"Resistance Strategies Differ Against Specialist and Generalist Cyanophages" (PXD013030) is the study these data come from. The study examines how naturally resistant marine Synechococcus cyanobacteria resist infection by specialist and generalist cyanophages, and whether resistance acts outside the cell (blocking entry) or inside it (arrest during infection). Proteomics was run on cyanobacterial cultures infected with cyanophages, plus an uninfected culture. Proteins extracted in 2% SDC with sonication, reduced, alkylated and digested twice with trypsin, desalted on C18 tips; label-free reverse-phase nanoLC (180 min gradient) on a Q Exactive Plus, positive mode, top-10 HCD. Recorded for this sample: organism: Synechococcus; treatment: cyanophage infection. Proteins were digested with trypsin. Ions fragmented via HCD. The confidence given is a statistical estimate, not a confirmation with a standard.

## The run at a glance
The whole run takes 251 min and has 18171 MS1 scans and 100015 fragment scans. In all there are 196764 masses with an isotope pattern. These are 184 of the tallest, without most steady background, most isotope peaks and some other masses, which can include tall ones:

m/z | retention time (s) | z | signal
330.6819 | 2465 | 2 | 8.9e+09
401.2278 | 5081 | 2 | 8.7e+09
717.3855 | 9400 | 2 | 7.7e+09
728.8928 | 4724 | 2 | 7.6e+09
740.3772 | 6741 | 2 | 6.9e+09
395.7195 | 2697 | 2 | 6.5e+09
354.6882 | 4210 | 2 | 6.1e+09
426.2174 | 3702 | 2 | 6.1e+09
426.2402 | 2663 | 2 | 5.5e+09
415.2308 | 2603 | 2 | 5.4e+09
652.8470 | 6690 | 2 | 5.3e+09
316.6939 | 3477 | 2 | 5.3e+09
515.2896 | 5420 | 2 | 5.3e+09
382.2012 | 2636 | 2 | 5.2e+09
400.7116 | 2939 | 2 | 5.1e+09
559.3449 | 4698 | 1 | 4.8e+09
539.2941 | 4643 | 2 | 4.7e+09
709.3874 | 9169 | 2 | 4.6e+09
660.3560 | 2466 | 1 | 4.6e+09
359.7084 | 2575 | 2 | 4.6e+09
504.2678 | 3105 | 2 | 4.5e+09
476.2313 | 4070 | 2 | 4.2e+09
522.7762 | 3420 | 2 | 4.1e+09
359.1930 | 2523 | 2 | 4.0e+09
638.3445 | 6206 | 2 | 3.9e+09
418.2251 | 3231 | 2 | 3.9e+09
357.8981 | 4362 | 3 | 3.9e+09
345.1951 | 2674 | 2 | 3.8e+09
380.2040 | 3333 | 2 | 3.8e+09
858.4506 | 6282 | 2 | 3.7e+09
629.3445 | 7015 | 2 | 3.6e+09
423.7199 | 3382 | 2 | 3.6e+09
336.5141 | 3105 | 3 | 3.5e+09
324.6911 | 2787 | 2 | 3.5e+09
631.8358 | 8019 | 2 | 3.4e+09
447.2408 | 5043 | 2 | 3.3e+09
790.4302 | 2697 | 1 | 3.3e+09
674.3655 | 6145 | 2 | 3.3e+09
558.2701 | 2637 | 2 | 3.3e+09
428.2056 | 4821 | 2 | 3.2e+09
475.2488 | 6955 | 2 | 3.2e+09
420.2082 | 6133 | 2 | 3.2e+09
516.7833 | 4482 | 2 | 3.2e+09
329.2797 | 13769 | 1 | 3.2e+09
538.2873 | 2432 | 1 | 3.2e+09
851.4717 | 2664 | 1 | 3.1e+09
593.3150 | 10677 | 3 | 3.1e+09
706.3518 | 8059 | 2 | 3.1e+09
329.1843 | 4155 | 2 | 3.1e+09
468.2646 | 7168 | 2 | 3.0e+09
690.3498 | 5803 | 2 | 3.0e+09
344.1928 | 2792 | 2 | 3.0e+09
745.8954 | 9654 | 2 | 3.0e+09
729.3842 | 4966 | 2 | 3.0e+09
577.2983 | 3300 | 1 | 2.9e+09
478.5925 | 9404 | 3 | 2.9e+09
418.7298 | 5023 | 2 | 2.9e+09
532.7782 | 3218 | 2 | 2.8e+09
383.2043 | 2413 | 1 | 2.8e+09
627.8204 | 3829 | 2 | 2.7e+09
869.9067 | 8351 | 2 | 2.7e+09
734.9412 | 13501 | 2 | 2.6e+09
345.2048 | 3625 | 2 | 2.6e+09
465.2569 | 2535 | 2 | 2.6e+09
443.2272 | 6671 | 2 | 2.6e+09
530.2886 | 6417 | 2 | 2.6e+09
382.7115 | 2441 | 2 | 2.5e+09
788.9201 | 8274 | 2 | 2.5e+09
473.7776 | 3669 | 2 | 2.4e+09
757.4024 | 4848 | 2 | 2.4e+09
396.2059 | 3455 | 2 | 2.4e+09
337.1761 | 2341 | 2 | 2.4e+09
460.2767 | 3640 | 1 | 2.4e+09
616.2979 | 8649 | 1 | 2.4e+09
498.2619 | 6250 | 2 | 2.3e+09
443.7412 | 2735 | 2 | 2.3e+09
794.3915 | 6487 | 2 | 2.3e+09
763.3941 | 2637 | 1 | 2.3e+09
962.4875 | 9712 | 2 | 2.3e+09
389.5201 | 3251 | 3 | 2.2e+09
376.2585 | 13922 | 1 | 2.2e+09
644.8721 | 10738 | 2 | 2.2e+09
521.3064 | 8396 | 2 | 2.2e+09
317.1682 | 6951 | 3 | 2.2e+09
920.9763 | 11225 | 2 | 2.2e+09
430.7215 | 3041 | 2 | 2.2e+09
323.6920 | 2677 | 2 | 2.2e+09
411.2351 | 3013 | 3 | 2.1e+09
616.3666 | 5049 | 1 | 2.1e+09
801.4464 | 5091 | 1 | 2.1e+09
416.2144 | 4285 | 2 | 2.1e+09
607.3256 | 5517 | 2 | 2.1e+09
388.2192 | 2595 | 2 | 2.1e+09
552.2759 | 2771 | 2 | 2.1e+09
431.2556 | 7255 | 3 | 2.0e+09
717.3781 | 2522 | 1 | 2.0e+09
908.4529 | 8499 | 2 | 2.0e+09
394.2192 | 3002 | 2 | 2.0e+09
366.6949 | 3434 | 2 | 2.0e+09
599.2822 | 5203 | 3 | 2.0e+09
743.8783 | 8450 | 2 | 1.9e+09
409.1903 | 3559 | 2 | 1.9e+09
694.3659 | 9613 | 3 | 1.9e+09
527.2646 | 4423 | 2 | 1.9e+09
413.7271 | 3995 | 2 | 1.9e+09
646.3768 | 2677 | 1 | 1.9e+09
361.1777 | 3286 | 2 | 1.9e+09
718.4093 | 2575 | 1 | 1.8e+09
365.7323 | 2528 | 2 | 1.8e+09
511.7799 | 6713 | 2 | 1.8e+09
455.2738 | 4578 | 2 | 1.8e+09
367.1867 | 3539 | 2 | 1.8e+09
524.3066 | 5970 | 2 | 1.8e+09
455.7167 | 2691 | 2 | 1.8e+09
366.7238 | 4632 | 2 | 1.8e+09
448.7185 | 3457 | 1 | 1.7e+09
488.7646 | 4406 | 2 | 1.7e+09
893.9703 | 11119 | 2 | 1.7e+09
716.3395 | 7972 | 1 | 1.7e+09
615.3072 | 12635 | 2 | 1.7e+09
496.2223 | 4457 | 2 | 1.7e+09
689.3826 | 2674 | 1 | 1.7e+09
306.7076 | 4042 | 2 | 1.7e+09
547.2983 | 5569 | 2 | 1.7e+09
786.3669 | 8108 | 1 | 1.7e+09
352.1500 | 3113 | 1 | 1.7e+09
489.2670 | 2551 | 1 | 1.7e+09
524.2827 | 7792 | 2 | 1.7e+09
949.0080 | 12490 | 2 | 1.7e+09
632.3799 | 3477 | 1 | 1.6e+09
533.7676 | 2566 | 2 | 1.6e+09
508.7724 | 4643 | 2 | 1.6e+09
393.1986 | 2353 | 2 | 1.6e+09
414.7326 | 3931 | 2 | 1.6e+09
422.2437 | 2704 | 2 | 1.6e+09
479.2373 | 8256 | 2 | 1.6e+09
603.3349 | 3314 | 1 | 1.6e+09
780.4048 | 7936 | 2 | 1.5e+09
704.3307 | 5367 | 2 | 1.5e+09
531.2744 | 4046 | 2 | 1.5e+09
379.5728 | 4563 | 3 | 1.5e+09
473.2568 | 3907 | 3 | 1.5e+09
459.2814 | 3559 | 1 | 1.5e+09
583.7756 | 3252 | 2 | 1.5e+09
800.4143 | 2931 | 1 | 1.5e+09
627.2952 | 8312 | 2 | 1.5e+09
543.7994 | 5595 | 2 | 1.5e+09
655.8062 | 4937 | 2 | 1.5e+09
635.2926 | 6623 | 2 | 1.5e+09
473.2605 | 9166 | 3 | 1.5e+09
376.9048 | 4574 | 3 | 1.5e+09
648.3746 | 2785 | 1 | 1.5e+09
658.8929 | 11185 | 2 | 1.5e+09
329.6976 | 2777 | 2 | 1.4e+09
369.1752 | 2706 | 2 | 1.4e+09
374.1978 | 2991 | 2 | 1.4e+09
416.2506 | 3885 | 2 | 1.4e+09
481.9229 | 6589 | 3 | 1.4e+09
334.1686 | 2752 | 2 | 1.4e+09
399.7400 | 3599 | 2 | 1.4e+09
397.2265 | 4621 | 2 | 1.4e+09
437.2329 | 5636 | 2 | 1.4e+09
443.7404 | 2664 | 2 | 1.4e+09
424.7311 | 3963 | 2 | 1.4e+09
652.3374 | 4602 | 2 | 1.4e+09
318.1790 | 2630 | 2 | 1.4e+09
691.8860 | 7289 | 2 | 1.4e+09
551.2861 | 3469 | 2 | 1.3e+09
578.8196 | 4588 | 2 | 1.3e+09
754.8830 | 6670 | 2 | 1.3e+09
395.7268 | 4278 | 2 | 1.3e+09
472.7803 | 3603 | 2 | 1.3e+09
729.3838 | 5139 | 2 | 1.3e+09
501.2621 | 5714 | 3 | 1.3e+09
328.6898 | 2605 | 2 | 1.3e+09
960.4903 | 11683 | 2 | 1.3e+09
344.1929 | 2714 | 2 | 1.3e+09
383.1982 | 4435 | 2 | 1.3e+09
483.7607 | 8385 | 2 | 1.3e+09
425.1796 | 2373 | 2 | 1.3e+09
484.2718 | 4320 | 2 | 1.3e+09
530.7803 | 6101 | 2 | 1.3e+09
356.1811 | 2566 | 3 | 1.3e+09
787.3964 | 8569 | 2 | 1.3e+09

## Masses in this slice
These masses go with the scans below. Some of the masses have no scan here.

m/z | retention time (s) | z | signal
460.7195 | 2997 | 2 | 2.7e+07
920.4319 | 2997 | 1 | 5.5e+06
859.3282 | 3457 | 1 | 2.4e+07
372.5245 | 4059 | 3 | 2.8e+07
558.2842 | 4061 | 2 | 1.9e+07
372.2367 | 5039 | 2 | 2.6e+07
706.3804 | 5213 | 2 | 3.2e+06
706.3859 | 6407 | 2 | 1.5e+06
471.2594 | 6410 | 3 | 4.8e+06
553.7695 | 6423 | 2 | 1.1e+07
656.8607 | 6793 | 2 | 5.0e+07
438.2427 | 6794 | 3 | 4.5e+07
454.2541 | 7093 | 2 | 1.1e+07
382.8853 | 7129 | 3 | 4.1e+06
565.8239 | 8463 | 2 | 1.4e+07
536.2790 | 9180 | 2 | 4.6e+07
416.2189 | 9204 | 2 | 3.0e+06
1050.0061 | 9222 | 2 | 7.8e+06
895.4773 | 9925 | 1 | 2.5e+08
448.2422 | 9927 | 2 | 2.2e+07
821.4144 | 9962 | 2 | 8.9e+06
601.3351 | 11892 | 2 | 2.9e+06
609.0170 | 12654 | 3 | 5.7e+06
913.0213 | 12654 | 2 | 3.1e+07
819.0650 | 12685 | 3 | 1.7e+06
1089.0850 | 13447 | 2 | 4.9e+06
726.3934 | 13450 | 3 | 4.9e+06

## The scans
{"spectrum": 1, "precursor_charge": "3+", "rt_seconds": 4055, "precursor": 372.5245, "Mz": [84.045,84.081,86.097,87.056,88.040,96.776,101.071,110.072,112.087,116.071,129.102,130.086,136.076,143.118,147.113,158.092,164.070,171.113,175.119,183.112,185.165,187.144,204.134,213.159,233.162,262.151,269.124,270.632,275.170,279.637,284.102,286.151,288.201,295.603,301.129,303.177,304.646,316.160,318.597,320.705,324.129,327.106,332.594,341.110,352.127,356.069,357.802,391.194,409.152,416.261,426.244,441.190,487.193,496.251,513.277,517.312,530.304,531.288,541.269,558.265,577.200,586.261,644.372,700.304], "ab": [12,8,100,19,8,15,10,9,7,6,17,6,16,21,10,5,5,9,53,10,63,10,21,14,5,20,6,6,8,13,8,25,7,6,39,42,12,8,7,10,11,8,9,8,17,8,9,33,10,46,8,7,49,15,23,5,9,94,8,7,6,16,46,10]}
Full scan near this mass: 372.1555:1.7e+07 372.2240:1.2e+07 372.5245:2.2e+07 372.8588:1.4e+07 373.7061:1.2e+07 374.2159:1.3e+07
Candidates:
1. YHADVNLQR: secure
Peaks accounted for: 86.097 imm(L/I), 175.119 y1, 487.193 b4, 416.261 y3, 303.177 y2, 301.129 b2, 286.151 y2-NH3, 513.277 y4-NH3, 87.056 imm(N), 586.261 b5, 136.076 imm(Y), 84.045 imm(Q-NH3), 324.129 HAD internal, 101.071 imm(Q), 700.304 b6, 530.304 y4, 110.072 imm(H), 88.040 imm(D), 558.265 a5, 112.087 imm(R-NH3), 158.092 y1-NH3

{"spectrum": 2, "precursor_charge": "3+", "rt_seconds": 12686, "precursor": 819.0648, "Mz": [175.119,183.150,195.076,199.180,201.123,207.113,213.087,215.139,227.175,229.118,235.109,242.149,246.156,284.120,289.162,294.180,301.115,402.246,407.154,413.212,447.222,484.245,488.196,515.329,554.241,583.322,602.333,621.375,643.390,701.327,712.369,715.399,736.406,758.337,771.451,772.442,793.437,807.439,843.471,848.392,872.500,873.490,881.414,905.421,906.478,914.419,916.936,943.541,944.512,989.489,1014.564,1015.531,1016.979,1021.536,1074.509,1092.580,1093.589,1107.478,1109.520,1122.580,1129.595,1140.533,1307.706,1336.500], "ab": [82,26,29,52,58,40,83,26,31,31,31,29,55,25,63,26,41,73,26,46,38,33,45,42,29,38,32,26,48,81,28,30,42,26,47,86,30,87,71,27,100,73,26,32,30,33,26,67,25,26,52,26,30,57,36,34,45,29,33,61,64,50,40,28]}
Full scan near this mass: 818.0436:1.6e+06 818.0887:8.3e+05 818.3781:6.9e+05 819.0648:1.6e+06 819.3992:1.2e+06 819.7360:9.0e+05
Candidates:
1. [Carbamidomethyl]-LNQAVESDFSNATDVADYLVAR: favoured
Peaks accounted for: 807.439 y7, 175.119 y1, 1122.580 y10, 1021.536 y9, 246.156 y2, 413.212 b3, 736.406 y6, 583.322 b5, 914.419 b8, 484.245 b4, 712.369 b6, 621.375 y5

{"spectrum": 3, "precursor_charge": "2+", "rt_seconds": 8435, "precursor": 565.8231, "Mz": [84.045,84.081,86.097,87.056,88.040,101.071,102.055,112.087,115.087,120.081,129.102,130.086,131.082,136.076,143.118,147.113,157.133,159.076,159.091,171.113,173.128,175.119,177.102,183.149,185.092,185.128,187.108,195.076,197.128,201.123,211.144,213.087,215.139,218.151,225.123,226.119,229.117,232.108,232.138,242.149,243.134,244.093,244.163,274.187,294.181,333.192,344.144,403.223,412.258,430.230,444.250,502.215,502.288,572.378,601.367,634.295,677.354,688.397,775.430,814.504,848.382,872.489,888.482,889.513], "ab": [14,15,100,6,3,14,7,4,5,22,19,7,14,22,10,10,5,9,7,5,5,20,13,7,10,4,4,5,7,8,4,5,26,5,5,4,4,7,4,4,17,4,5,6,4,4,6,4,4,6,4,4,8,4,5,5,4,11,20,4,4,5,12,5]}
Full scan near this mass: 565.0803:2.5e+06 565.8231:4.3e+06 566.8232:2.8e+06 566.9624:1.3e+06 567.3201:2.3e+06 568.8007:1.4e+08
Candidates: not identified

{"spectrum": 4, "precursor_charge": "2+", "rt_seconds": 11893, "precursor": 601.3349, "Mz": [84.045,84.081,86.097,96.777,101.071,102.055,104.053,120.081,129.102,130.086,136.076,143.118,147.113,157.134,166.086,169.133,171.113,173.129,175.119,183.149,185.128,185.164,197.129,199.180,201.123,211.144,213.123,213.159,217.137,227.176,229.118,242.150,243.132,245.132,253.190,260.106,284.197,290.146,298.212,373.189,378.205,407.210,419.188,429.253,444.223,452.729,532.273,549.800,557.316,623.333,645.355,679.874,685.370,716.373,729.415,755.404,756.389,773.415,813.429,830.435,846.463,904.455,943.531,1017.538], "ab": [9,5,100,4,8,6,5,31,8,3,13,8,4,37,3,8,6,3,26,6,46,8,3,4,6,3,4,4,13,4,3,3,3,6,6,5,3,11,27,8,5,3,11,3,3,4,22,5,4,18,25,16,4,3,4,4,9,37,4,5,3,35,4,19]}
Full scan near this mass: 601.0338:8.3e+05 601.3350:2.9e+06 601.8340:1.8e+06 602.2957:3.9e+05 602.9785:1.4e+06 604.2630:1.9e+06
Candidates:
1. ALLMQILEDR: secure
Peaks accounted for: 86.097 imm(L/I), 185.128 b2, 157.134 a2, 773.415 y6, 904.455 y7, 298.212 b3, 175.119 y1, 645.355 y5, 532.273 y4, 1017.538 y8, 217.137 LM-CO internal, 419.188 y3, 290.146 y2, 84.045 imm(E-H2O), 756.389 y6-NH3, 101.071 imm(Q), 373.189 LMQ internal, 102.055 imm(E), 245.132 LM internal, 260.106 MQ internal, 378.205 y6-H2O^2+, 104.053 imm(M), 199.180 LL-CO internal, 557.316 b5, 227.176 LL internal, 755.404 y6-H2O, 452.729 y7^2+, 243.132 LE internal, 444.223 y7-NH3^2+, 429.253 b4, 242.150 QI internal

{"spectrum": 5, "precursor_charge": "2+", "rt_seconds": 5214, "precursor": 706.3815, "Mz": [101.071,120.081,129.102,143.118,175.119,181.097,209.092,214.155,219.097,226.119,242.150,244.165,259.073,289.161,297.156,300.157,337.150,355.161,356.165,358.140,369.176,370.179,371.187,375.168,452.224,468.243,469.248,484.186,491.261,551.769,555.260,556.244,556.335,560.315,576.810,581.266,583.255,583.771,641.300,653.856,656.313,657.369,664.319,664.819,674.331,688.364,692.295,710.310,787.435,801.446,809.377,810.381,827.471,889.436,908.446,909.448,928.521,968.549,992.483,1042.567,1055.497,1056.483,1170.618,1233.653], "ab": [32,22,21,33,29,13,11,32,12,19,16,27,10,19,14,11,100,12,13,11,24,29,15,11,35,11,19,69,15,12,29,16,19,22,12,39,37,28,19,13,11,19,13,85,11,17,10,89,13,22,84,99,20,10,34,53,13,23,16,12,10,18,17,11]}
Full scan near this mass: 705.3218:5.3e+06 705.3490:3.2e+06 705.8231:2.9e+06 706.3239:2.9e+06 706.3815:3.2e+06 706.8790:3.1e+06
Candidates: unidentified

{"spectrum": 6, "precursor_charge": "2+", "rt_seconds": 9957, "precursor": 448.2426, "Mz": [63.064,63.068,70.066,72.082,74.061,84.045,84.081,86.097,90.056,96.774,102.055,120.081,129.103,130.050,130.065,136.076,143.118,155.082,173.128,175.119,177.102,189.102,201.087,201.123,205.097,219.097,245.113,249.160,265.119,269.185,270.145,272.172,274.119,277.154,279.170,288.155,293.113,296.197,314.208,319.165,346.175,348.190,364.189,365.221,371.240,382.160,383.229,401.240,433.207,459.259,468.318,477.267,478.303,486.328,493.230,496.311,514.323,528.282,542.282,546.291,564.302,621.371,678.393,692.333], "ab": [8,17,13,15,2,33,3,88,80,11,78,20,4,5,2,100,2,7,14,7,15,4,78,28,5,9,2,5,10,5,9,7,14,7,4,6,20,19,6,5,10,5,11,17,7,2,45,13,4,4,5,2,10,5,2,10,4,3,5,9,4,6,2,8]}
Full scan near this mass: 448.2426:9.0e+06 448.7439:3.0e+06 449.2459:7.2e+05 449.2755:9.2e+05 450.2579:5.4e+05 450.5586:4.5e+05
Candidates:
1. LSISLYEA: favoured
Peaks accounted for: 136.076 imm(Y), 86.097 imm(L/I), 90.056 y1, 201.087 y2-H2O, 102.055 imm(E), 383.229 b4-H2O, 84.045 imm(E-H2O), 201.123 b2, 293.113 YE internal, 296.197 b3-H2O, 173.128 a2, 401.240 b4, 364.189 SLY internal, 346.175 SLY-H2O internal, 265.119 YE-CO internal, 496.311 b5-H2O, 270.145 SIS-H2O internal, 219.097 y2, 277.154 LY internal, 314.208 b3, 288.155 SIS internal, 249.160 LY-CO internal, 486.328 a5, 514.323 b5, 382.160 y3, 493.230 SLYE internal, 477.267 ISLY internal

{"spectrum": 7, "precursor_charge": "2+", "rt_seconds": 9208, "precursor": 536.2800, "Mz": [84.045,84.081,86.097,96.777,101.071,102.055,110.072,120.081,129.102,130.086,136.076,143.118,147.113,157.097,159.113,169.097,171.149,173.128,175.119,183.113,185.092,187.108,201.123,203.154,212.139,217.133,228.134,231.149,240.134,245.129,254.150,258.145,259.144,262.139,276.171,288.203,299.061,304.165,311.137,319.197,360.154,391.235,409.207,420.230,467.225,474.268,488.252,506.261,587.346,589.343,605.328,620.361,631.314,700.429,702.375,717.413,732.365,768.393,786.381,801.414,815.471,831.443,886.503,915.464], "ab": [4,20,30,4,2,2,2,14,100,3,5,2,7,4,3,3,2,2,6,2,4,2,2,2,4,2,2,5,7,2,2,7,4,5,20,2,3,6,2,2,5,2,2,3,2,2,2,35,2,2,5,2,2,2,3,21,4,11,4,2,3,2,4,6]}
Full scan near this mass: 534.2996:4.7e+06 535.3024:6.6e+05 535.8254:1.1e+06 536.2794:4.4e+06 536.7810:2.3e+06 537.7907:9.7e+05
Candidates:
1. [Carbamidomethyl]-VFYVPFDK: probable
Peaks accounted for: 129.102 a1, 506.261 y4, 276.171 a2, 84.081 imm(K-NH3), 120.081 imm(F), 768.393 y6, 147.113 y1, 304.165 b2, 915.464 y7, 605.328 y5, 136.076 imm(Y), 360.154 PFD internal, 262.139 y2, 157.097 b1, 130.086 y1-NH3, 488.252 y4-H2O, 217.133 PF-CO internal, 409.207 y3, 245.129 PF internal, 467.225 b3, 311.137 FY internal

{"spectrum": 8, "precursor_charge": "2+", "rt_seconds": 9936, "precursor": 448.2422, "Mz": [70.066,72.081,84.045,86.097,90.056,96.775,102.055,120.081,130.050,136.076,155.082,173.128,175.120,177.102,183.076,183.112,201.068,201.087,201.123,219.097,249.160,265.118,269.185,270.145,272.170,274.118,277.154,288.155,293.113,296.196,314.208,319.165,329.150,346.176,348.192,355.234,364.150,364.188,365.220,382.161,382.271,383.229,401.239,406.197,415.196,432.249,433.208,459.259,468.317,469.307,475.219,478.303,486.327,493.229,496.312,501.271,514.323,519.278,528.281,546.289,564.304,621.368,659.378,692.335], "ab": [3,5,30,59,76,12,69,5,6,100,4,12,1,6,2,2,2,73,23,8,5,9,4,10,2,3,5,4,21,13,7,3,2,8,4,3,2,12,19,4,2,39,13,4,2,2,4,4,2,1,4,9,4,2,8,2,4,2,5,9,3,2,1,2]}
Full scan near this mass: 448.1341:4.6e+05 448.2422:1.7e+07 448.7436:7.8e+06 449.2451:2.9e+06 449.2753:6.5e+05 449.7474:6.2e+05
Candidates:
1. LSISLYEA: probable
Peaks accounted for: 136.076 imm(Y), 90.056 y1, 201.087 y2-H2O, 102.055 imm(E), 86.097 imm(L/I), 383.229 b4-H2O, 84.045 imm(E-H2O), 201.123 b2, 293.113 YE internal, 401.239 b4, 296.196 b3-H2O, 173.128 a2, 364.188 SLY internal, 270.145 SIS-H2O internal, 265.118 YE-CO internal, 346.176 SLY-H2O internal, 496.312 b5-H2O, 219.097 y2, 314.208 b3, 277.154 LY internal, 249.160 LY-CO internal, 486.327 a5, 406.197 LYE internal, 288.155 SIS internal, 382.161 y3, 514.323 b5, 493.229 SLYE internal, 183.112 b2-H2O, 364.150 y3-H2O, 659.378 b6-H2O

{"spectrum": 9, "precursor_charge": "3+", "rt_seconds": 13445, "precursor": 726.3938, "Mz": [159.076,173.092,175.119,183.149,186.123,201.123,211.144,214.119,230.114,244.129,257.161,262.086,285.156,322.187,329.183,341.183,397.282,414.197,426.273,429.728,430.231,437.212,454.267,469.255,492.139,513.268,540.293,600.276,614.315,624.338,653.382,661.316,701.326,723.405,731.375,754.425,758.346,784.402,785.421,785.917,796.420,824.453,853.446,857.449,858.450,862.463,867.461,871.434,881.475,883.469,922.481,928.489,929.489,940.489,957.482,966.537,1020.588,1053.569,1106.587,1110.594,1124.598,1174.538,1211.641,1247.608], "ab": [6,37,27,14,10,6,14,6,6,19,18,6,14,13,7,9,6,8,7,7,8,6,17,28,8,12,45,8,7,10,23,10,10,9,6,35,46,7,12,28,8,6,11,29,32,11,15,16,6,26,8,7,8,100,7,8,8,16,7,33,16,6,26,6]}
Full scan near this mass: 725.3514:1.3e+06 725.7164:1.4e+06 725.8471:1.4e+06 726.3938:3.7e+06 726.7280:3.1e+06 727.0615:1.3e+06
Candidates:
1. TAAPLPSTGAVTGLGETLAFFR: secure
Peaks accounted for: 940.489 y8, 540.293 y4, 173.092 b2, 754.425 y6, 1110.594 y10, 469.255 y3, 175.119 y1, 883.469 y7, 1211.641 y11, 653.382 y5, 244.129 b3, 454.267 b5, 1053.569 y9, 1124.598 b13, 867.461 b10, 211.144 PL internal, 183.149 PL-CO internal, 322.187 y2, 513.268 PSTGAV internal, 862.463 y17^2+, 853.446 y17-H2O^2+, 341.183 b4, 414.197 PSTGA internal, 922.481 y8-H2O, 796.420 b9, 426.273 a5, 1106.587 b13-H2O, 329.183 TGAV internal, 201.123 VT internal, 159.076 TG internal, 230.114 TGA internal

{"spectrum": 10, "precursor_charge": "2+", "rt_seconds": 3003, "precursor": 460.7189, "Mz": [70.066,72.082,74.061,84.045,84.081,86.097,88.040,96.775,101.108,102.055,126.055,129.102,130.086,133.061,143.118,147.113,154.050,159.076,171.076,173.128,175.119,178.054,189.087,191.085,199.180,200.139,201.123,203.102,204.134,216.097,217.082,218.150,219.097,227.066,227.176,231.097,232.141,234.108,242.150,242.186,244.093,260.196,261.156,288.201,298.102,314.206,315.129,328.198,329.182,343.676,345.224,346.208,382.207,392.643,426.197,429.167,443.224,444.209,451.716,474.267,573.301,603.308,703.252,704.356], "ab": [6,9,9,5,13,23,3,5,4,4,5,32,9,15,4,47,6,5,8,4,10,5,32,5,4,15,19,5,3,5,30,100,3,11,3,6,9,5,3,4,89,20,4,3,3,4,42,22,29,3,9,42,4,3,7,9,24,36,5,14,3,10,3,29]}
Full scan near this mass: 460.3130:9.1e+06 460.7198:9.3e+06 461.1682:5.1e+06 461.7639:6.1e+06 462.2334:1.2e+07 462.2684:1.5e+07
Candidates:
1. SETEEIGR: secure
Peaks accounted for: 189.087 a2, 217.082 b2, 704.356 y6, 86.097 imm(L/I), 328.198 y3-NH3, 474.267 y4, 175.119 y1, 603.308 y5, 345.224 y3, 232.141 y2, 74.061 imm(T), 84.045 imm(E-H2O), 451.716 parent-H2O^2+, 102.055 imm(E), 343.676 y6-H2O^2+

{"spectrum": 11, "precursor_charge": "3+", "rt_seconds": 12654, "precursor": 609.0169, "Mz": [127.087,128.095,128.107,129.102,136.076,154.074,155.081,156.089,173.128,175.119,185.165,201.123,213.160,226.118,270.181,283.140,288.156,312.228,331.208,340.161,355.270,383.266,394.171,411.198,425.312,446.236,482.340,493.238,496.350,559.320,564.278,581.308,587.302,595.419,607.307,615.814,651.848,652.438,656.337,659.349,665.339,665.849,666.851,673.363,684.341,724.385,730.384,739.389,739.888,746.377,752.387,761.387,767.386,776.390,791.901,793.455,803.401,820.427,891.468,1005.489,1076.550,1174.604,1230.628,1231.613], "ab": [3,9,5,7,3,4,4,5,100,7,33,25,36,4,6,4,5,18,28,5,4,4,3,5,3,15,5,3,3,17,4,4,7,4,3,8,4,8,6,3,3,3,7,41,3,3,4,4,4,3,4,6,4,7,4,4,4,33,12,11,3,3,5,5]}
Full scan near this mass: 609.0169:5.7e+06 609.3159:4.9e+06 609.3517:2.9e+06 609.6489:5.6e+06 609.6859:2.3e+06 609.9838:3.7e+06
Candidates:
1. LVVLGLGPANAFNLDGVR: secure
Peaks accounted for: 673.363 y6, 213.160 b2, 185.165 a2, 820.427 y7, 331.208 y3, 312.228 b3, 559.320 y5, 446.236 y4, 891.468 y8, 652.438 b7, 615.814 y12^2+, 175.119 y1, 587.302 y11^2+, 656.337 y6-NH3, 270.181 VLG internal, 340.161 GPAN internal, 1230.628 y12, 383.266 VLGL internal, 595.419 b6, 226.118 GPA internal, 803.401 y7-NH3, 283.140 PAN internal, 155.081 GP internal, 127.087 GP-CO internal, 425.312 b4, 1076.550 y10, 607.307 y12-NH3^2+

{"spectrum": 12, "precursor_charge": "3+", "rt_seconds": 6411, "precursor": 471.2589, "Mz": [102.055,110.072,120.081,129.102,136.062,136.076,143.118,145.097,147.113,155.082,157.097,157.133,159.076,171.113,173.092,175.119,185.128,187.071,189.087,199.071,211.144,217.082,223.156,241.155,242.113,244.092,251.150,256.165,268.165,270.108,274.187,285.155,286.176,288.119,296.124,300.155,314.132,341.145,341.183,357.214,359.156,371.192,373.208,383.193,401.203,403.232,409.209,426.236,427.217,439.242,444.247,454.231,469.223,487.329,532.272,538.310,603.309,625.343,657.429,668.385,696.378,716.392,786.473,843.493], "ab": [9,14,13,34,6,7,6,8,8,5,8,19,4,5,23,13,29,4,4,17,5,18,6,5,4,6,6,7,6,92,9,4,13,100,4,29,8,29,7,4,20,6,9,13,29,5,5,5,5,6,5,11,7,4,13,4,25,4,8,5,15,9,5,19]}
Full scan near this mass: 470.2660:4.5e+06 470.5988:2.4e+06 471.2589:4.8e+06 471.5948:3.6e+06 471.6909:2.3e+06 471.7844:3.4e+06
Candidates:
1. GRPGAVSALAEEVR: probable
Peaks accounted for: 603.309 y5, 696.378 b8, 175.119 y1, 532.272 y4, 716.392 y6, 102.055 imm(E), 274.187 y2, 439.242 b5, 403.232 y3, 668.385 a8, 625.343 b7, 538.310 b6

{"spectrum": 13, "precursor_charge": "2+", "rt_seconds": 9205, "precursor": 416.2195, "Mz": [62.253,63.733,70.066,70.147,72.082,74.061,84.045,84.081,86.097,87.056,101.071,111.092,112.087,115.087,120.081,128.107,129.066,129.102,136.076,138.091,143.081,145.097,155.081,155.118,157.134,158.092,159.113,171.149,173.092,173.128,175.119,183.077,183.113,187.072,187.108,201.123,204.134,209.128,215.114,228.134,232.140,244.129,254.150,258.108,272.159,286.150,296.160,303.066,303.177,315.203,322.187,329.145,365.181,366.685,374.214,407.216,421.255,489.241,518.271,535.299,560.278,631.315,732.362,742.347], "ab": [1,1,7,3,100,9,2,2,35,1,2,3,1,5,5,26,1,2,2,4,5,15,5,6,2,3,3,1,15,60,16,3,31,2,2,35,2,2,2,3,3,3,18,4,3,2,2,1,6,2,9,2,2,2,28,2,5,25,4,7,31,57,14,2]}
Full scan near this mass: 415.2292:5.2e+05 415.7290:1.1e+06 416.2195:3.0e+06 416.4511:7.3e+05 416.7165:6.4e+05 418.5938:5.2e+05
Candidates:
1. VTAADAAGR: secure
Peaks accounted for: 72.082 imm(V), 173.128 a2, 631.315 y7, 201.123 b2, 183.113 b2-H2O, 560.278 y6, 374.214 y4, 489.241 y5, 254.150 b3-H2O, 175.119 y1, 145.097 TA-CO internal, 173.092 TA internal, 732.362 y8, 74.061 imm(T), 303.177 y3, 115.087 AA-CO internal, 143.081 AA internal, 155.081 TA-H2O internal, 258.108 AAD internal, 244.129 TAA internal, 232.140 y2, 158.092 y1-NH3, 272.159 b3, 366.685 y8^2+, 286.150 y3-NH3, 329.145 AADA internal, 215.114 y2-NH3, 101.071 AG-CO internal, 187.072 AD internal, 407.216 parent-H2O^2+, 112.087 imm(R-NH3), 129.066 AG internal

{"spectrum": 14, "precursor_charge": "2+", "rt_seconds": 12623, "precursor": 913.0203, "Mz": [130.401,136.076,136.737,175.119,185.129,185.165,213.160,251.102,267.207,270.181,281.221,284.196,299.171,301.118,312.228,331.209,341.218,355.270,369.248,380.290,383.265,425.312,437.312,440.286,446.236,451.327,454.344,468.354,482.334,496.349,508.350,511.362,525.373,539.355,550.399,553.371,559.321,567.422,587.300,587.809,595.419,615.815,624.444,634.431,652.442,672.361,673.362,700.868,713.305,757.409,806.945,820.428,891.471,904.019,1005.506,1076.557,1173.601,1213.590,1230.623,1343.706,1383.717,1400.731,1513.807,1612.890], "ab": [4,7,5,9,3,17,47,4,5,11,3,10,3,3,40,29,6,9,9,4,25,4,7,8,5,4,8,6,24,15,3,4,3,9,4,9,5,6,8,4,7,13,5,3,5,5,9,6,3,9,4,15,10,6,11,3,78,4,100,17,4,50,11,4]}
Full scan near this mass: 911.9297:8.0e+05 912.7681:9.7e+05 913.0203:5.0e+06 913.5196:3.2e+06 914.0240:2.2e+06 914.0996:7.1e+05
Same neutral mass as scan 11, in a different charge state. Shared peaks include that scan's y5, y6, y7, y8, y10, y11^2+, y12 and y12^2+.
Candidates:
1. LVVLGLGPANAFNLDGVR: secure
Peaks accounted for: 1230.623 y12, 1173.601 y11, 1400.731 y14, 213.160 b2, 312.228 b3, 331.209 y3, 383.265 VLGL internal, 482.334 b5, 185.165 a2, 1343.706 y13, 820.428 y7, 615.815 y12^2+, 1005.506 y9, 1513.807 y15, 270.181 VLG internal, 284.196 LGL internal, 891.471 y8, 757.409 y15^2+, 369.248 VVLG internal, 673.362 y6, 175.119 y1, 587.300 y11^2+, 595.419 b6, 567.422 a6, 700.868 y14^2+, 904.019 parent-H2O^2+, 341.218 LGLG internal, 652.442 b7, 446.236 y4, 672.361 y13^2+, 624.444 a7, 559.321 y5, 1213.590 y12-NH3, 1612.890 y16, 425.312 b4, 806.945 y16^2+, 1076.557 y10, 634.431 b7-H2O

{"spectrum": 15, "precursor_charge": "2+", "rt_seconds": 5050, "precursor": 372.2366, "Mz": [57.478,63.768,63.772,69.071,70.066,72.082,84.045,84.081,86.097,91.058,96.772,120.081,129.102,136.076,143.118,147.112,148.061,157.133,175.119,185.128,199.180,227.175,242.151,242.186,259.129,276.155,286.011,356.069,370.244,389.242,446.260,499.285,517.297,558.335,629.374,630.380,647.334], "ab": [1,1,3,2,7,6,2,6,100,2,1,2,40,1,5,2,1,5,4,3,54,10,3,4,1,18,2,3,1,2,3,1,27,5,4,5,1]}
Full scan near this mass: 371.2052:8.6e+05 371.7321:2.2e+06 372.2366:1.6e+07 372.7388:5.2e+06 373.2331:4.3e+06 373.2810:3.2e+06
Candidates:
1. LIAGIKE: secure
Peaks accounted for: 86.097 imm(L/I), 199.180 a2, 517.297 y5, 276.155 y2, 227.175 b2, 84.081 imm(K-NH3), 157.133 IA-CO internal, 630.380 y6, 242.186 IK internal, 446.260 y4, 185.128 IA internal, 242.151 IAG internal, 389.242 y3, 84.045 imm(E-H2O), 499.285 y5-H2O, 370.244 AGIK internal, 148.061 y1, 259.129 y2-NH3

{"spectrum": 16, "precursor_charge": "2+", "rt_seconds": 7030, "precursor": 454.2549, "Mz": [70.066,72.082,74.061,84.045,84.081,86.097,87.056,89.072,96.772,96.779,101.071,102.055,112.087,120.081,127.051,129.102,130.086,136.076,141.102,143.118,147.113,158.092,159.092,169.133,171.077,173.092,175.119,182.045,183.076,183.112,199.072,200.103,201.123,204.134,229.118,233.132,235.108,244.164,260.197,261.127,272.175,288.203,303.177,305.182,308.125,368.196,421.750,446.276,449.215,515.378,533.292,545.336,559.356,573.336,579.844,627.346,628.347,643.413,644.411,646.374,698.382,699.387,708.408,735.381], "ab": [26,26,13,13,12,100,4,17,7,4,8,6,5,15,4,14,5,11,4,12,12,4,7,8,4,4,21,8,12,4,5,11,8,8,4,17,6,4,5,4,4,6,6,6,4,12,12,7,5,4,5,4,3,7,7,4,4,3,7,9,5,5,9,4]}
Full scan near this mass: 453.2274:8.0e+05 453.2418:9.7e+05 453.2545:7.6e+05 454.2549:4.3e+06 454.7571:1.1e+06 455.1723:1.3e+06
Candidates:
1. AQYVWIK: probable
Peaks accounted for: 86.097 imm(L/I), 72.082 imm(V), 129.102 y1-H2O, 84.045 imm(Q-NH3), 84.081 imm(K-NH3), 147.113 y1, 183.076 b2-NH3, 200.103 b2, 136.076 imm(Y), 708.408 y5, 101.071 imm(Q), 159.092 imm(W), 446.276 y3, 449.215 YVW internal, 130.086 y1-NH3, 260.197 y2

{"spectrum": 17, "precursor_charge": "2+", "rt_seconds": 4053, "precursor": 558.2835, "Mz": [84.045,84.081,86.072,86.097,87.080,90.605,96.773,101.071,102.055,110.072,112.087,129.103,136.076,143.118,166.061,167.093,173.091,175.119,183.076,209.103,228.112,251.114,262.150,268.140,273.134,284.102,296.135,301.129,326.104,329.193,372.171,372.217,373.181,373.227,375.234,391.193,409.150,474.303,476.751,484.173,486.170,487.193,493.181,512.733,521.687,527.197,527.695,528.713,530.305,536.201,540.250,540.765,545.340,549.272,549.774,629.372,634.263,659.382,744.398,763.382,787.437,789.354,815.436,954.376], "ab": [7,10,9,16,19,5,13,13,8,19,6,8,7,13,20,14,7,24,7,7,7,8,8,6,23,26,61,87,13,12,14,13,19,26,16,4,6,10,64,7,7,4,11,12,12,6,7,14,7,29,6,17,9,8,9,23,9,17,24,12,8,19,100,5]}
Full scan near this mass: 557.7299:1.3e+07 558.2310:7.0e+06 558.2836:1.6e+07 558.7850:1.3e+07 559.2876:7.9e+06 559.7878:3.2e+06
Same neutral mass as scan 1, in a different charge state and at about the same time. Recurring here: that scan's b2, b4, y1 and y4.
Candidates:
1. YHADVNLQR: secure
Peaks accounted for: 815.436 y7, 301.129 b2, 476.751 y8^2+, 175.119 y1, 744.398 y6, 629.372 y5, 273.134 a2, 110.072 imm(H), 86.097 imm(L/I), 372.171 b3, 101.071 imm(Q), 549.774 parent-NH3^2+, 549.272 parent-H2O^2+, 136.076 imm(Y), 84.045 imm(Q-NH3), 209.103 HA internal, 530.305 y4, 112.087 imm(R-NH3), 487.193 b4

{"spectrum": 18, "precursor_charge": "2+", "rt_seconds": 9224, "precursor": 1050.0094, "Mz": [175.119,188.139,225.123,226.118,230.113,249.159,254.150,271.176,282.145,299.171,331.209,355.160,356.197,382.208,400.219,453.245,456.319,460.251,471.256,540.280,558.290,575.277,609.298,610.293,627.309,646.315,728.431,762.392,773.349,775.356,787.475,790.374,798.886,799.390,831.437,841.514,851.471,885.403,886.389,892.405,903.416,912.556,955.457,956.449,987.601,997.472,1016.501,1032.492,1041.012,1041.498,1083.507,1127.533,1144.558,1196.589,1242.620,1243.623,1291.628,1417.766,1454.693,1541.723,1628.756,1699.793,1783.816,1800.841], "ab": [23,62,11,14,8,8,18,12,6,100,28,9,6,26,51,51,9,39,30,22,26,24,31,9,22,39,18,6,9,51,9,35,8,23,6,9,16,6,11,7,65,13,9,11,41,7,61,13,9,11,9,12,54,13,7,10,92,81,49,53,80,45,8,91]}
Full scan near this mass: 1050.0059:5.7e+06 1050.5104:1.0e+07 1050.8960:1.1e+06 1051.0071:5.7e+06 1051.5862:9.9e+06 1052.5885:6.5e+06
Candidates:
1. [Carbamidomethyl]-LQTASSYFQLQEADEGVR: uncertain
Peaks accounted for: 299.171 b2, 1291.628 y11, 1800.841 y16, 1628.756 y14, 903.416 y8, 1016.501 y9, 1144.558 y10, 1541.723 y13, 453.245 b4-H2O, 775.356 y7, 400.219 b3, 1454.693 y12, 1699.793 y15, 646.315 y6, 460.251 y4, 790.374 b7-H2O, 471.256 b4, 331.209 y3, 382.208 b3-H2O, 558.290 b5, 575.277 y5, 175.119 y1, 627.309 b6-H2O, 540.280 b5-H2O, 1196.589 b10, 271.176 a2, 1127.533 y10-NH3, 1041.498 parent-NH3^2+, 886.389 y8-NH3, 1083.507 b9, 955.457 b8, 230.113 QT internal, 1783.816 y16-NH3, 892.405 y16-NH3^2+, 885.403 y8-H2O, 282.145 b2-NH3

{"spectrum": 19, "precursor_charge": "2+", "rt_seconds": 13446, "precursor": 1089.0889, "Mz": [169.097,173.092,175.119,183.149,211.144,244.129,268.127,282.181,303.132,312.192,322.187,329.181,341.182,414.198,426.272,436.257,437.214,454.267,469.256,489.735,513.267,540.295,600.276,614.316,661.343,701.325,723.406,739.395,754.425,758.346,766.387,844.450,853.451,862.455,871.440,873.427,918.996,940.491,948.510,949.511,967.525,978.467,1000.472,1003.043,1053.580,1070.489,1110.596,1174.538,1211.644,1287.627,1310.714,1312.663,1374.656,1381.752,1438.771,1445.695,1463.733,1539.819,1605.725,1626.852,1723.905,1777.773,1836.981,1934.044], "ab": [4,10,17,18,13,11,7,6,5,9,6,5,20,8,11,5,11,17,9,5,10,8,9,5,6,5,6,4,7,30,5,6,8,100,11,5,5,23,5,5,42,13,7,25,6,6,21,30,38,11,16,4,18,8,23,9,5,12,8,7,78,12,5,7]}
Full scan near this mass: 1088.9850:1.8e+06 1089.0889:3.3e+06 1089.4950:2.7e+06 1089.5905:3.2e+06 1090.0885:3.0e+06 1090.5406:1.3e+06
Same neutral mass as scan 9, at another charge and at about the same time. The peaks in common include scan 9's y3, y4, y6, y8, y9, y10, y11 and y17^2+.
Candidates:
1. TAAPLPSTGAVTGLGETLAFFR: secure
Peaks accounted for: 862.455 y17^2+, 1723.905 y17, 967.525 y19^2+, 1211.644 y11, 1003.043 y20^2+, 940.491 y8, 1438.771 y14, 1110.596 y10, 341.182 b4, 183.149 PL-CO internal, 454.267 b5, 175.119 y1, 1310.714 y12, 211.144 PL internal, 1539.819 y15, 426.272 a5, 244.129 b3, 173.092 b2, 513.267 PSTGAV internal, 469.256 y3, 414.198 PSTGA internal, 853.451 y17-H2O^2+, 1381.752 y13, 540.295 y4, 1626.852 y16, 754.425 y6, 1934.044 y19, 282.181 APL internal, 322.187 y2, 1053.580 y9, 918.996 y18^2+, 949.511 b11-H2O iso1, 436.257 b5-H2O, 948.510 b11-H2O, 1836.981 y18, 739.395 b8, 169.097 AP internal
Likely also present: AGISAGDC[Carbamidomethyl]ASLSSEIGTYFDR/2 at m/z 1089.00, with 329.181 b4, 437.214 y3, 600.276 y4, 701.325 y5, 758.346 y6, 1000.472 y8, 1174.538 y10, 1287.627 y11, 1374.656 y12, 1445.695 y13, 1605.725 y14, 1777.773 y16

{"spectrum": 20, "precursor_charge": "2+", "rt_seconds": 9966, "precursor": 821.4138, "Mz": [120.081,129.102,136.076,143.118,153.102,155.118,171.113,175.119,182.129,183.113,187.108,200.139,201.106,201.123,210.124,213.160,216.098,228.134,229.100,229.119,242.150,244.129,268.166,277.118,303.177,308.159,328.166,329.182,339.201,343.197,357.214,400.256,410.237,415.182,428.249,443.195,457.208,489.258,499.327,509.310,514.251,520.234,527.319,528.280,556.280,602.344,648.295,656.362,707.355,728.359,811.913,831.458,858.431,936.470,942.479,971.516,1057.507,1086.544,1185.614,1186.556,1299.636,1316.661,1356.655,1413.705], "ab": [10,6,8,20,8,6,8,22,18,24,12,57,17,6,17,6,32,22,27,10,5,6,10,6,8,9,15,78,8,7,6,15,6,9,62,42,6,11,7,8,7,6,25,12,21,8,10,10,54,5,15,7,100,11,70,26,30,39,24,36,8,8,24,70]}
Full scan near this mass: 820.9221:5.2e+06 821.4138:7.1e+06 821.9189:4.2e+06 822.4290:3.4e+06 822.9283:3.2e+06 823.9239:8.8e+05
Candidates:
1. VSVGLEDPNELWQR: secure
Peaks accounted for: 942.479 y7, 1186.556 y9, 1057.507 y8, 1356.655 y11, 175.119 y1, 187.108 b2, 489.258 y3, 268.166 b3-H2O, 303.177 y2, 602.344 y4, 1299.636 y10, 343.197 b4, 728.359 y12^2+
Likely also present: QVPMVDLPLGATEDR/2 at m/z 820.92, with 228.134 b2, 520.234 y4, 648.295 y6, 858.431 y8, 971.516 y9, 1086.544 y10, 1185.614 y11, 1413.705 y13

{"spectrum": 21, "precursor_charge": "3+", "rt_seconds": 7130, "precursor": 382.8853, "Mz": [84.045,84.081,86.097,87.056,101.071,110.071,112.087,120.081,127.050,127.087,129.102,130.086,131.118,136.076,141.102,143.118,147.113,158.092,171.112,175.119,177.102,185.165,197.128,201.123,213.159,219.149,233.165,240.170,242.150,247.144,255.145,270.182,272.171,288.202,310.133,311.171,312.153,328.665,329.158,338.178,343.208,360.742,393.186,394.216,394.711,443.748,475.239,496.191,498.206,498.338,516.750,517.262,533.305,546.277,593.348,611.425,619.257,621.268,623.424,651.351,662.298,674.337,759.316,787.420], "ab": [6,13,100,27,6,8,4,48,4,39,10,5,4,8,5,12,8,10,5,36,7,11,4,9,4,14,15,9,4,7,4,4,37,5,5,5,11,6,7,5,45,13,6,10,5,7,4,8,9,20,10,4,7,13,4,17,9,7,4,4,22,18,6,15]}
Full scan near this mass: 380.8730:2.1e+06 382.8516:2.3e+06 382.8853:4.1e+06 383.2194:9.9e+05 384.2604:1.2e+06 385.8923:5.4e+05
Candidates:
1. LFVLQAHYR: secure
Peaks accounted for: 86.097 imm(L/I), 120.081 imm(F), 175.119 y1, 674.337 y5, 787.420 y6, 233.165 a2, 546.277 y4, 158.092 y1-NH3, 394.216 y6^2+, 136.076 imm(Y), 110.071 imm(H), 443.748 y7^2+, 329.158 y5-NH3^2+, 84.045 imm(Q-NH3), 101.071 imm(Q), 338.178 y2, 475.239 y3, 112.087 imm(R-NH3)

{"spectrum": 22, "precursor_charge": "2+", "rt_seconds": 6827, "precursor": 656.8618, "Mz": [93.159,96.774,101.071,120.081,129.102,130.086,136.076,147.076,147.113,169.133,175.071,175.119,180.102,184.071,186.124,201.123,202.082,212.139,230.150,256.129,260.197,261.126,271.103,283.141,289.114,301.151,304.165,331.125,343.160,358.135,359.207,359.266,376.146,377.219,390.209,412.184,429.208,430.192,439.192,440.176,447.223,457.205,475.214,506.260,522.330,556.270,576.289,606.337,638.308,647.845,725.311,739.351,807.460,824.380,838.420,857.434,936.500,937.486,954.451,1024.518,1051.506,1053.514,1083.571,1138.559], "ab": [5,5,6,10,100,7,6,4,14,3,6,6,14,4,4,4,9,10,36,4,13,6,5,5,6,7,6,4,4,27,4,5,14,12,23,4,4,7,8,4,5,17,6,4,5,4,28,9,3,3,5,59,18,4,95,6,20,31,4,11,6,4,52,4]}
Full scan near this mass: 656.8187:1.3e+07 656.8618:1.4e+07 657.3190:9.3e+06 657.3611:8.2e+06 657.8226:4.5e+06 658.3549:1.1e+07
Candidates:
1. TKFEGEVYVLK: secure
Peaks accounted for: 129.102 y1-H2O, 1083.571 y9, 230.150 b2, 936.500 y8, 807.460 y7, 147.113 y1, 260.197 y2, 377.219 b3, 120.081 imm(F), 212.139 b2-H2O, 606.337 y10^2+, 130.086 y1-NH3, 136.076 imm(Y), 359.266 y3, 522.330 y4, 954.451 b8, 359.207 b3-H2O, 506.260 b4

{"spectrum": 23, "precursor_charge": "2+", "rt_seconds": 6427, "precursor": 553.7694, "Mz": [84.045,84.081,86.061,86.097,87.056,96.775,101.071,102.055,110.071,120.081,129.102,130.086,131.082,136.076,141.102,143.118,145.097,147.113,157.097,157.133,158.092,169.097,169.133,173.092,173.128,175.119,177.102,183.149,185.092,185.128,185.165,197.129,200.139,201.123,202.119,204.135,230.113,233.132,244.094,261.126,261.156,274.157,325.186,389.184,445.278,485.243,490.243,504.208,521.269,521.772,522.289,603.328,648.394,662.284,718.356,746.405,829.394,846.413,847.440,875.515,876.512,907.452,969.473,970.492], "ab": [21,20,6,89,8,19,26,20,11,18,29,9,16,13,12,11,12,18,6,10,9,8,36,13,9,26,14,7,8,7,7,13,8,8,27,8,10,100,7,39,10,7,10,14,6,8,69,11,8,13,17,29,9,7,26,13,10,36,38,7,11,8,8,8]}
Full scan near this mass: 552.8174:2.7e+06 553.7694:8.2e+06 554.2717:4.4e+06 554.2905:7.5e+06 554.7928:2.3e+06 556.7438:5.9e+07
Candidates:
1. M[Oxidation]LQDIPSMR: secure
Peaks accounted for: 233.132 a2, 86.097 imm(L/I), 490.243 y4, 261.126 b2, 846.413 y7, 603.328 y5, 101.071 imm(Q), 175.119 y1, 718.356 y6, 84.045 imm(Q-NH3), 389.184 b3, 521.772 parent-CH4SO^2+, 197.129 b2-CH4SO, 504.208 b4, 829.394 y7-NH3, 325.186 b3-CH4SO, 158.092 y1-NH3, 185.092 PS internal, 244.094 QD internal, 157.097 PS-CO internal

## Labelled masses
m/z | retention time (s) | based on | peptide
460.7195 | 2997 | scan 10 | SETEEIGR
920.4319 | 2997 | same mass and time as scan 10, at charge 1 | SETEEIGR
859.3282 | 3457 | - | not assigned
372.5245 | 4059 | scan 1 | YHADVNLQR
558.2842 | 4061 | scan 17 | YHADVNLQR
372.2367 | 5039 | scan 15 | LIAGIKE
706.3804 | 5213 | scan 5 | not assigned
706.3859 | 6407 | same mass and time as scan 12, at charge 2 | GRPGAVSALAEEVR
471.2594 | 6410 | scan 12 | GRPGAVSALAEEVR
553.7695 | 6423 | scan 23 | M[Oxidation]LQDIPSMR
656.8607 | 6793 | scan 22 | TKFEGEVYVLK
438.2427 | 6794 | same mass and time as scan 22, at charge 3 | TKFEGEVYVLK
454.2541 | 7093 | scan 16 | AQYVWIK
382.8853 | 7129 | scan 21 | LFVLQAHYR
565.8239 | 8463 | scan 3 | not assigned
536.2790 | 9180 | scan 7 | [Carbamidomethyl]-VFYVPFDK
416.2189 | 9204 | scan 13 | VTAADAAGR
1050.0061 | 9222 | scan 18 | [Carbamidomethyl]-LQTASSYFQLQEADEGVR (uncertain)
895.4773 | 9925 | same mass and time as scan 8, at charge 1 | LSISLYEA
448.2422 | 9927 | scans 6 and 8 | LSISLYEA
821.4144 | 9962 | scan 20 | VSVGLEDPNELWQR
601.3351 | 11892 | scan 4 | ALLMQILEDR
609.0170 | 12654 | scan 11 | LVVLGLGPANAFNLDGVR
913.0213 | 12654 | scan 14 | LVVLGLGPANAFNLDGVR
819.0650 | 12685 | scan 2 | [Carbamidomethyl]-LNQAVESDFSNATDVADYLVAR (uncertain)
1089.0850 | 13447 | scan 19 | TAAPLPSTGAVTGLGETLAFFR
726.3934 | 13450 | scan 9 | TAAPLPSTGAVTGLGETLAFFR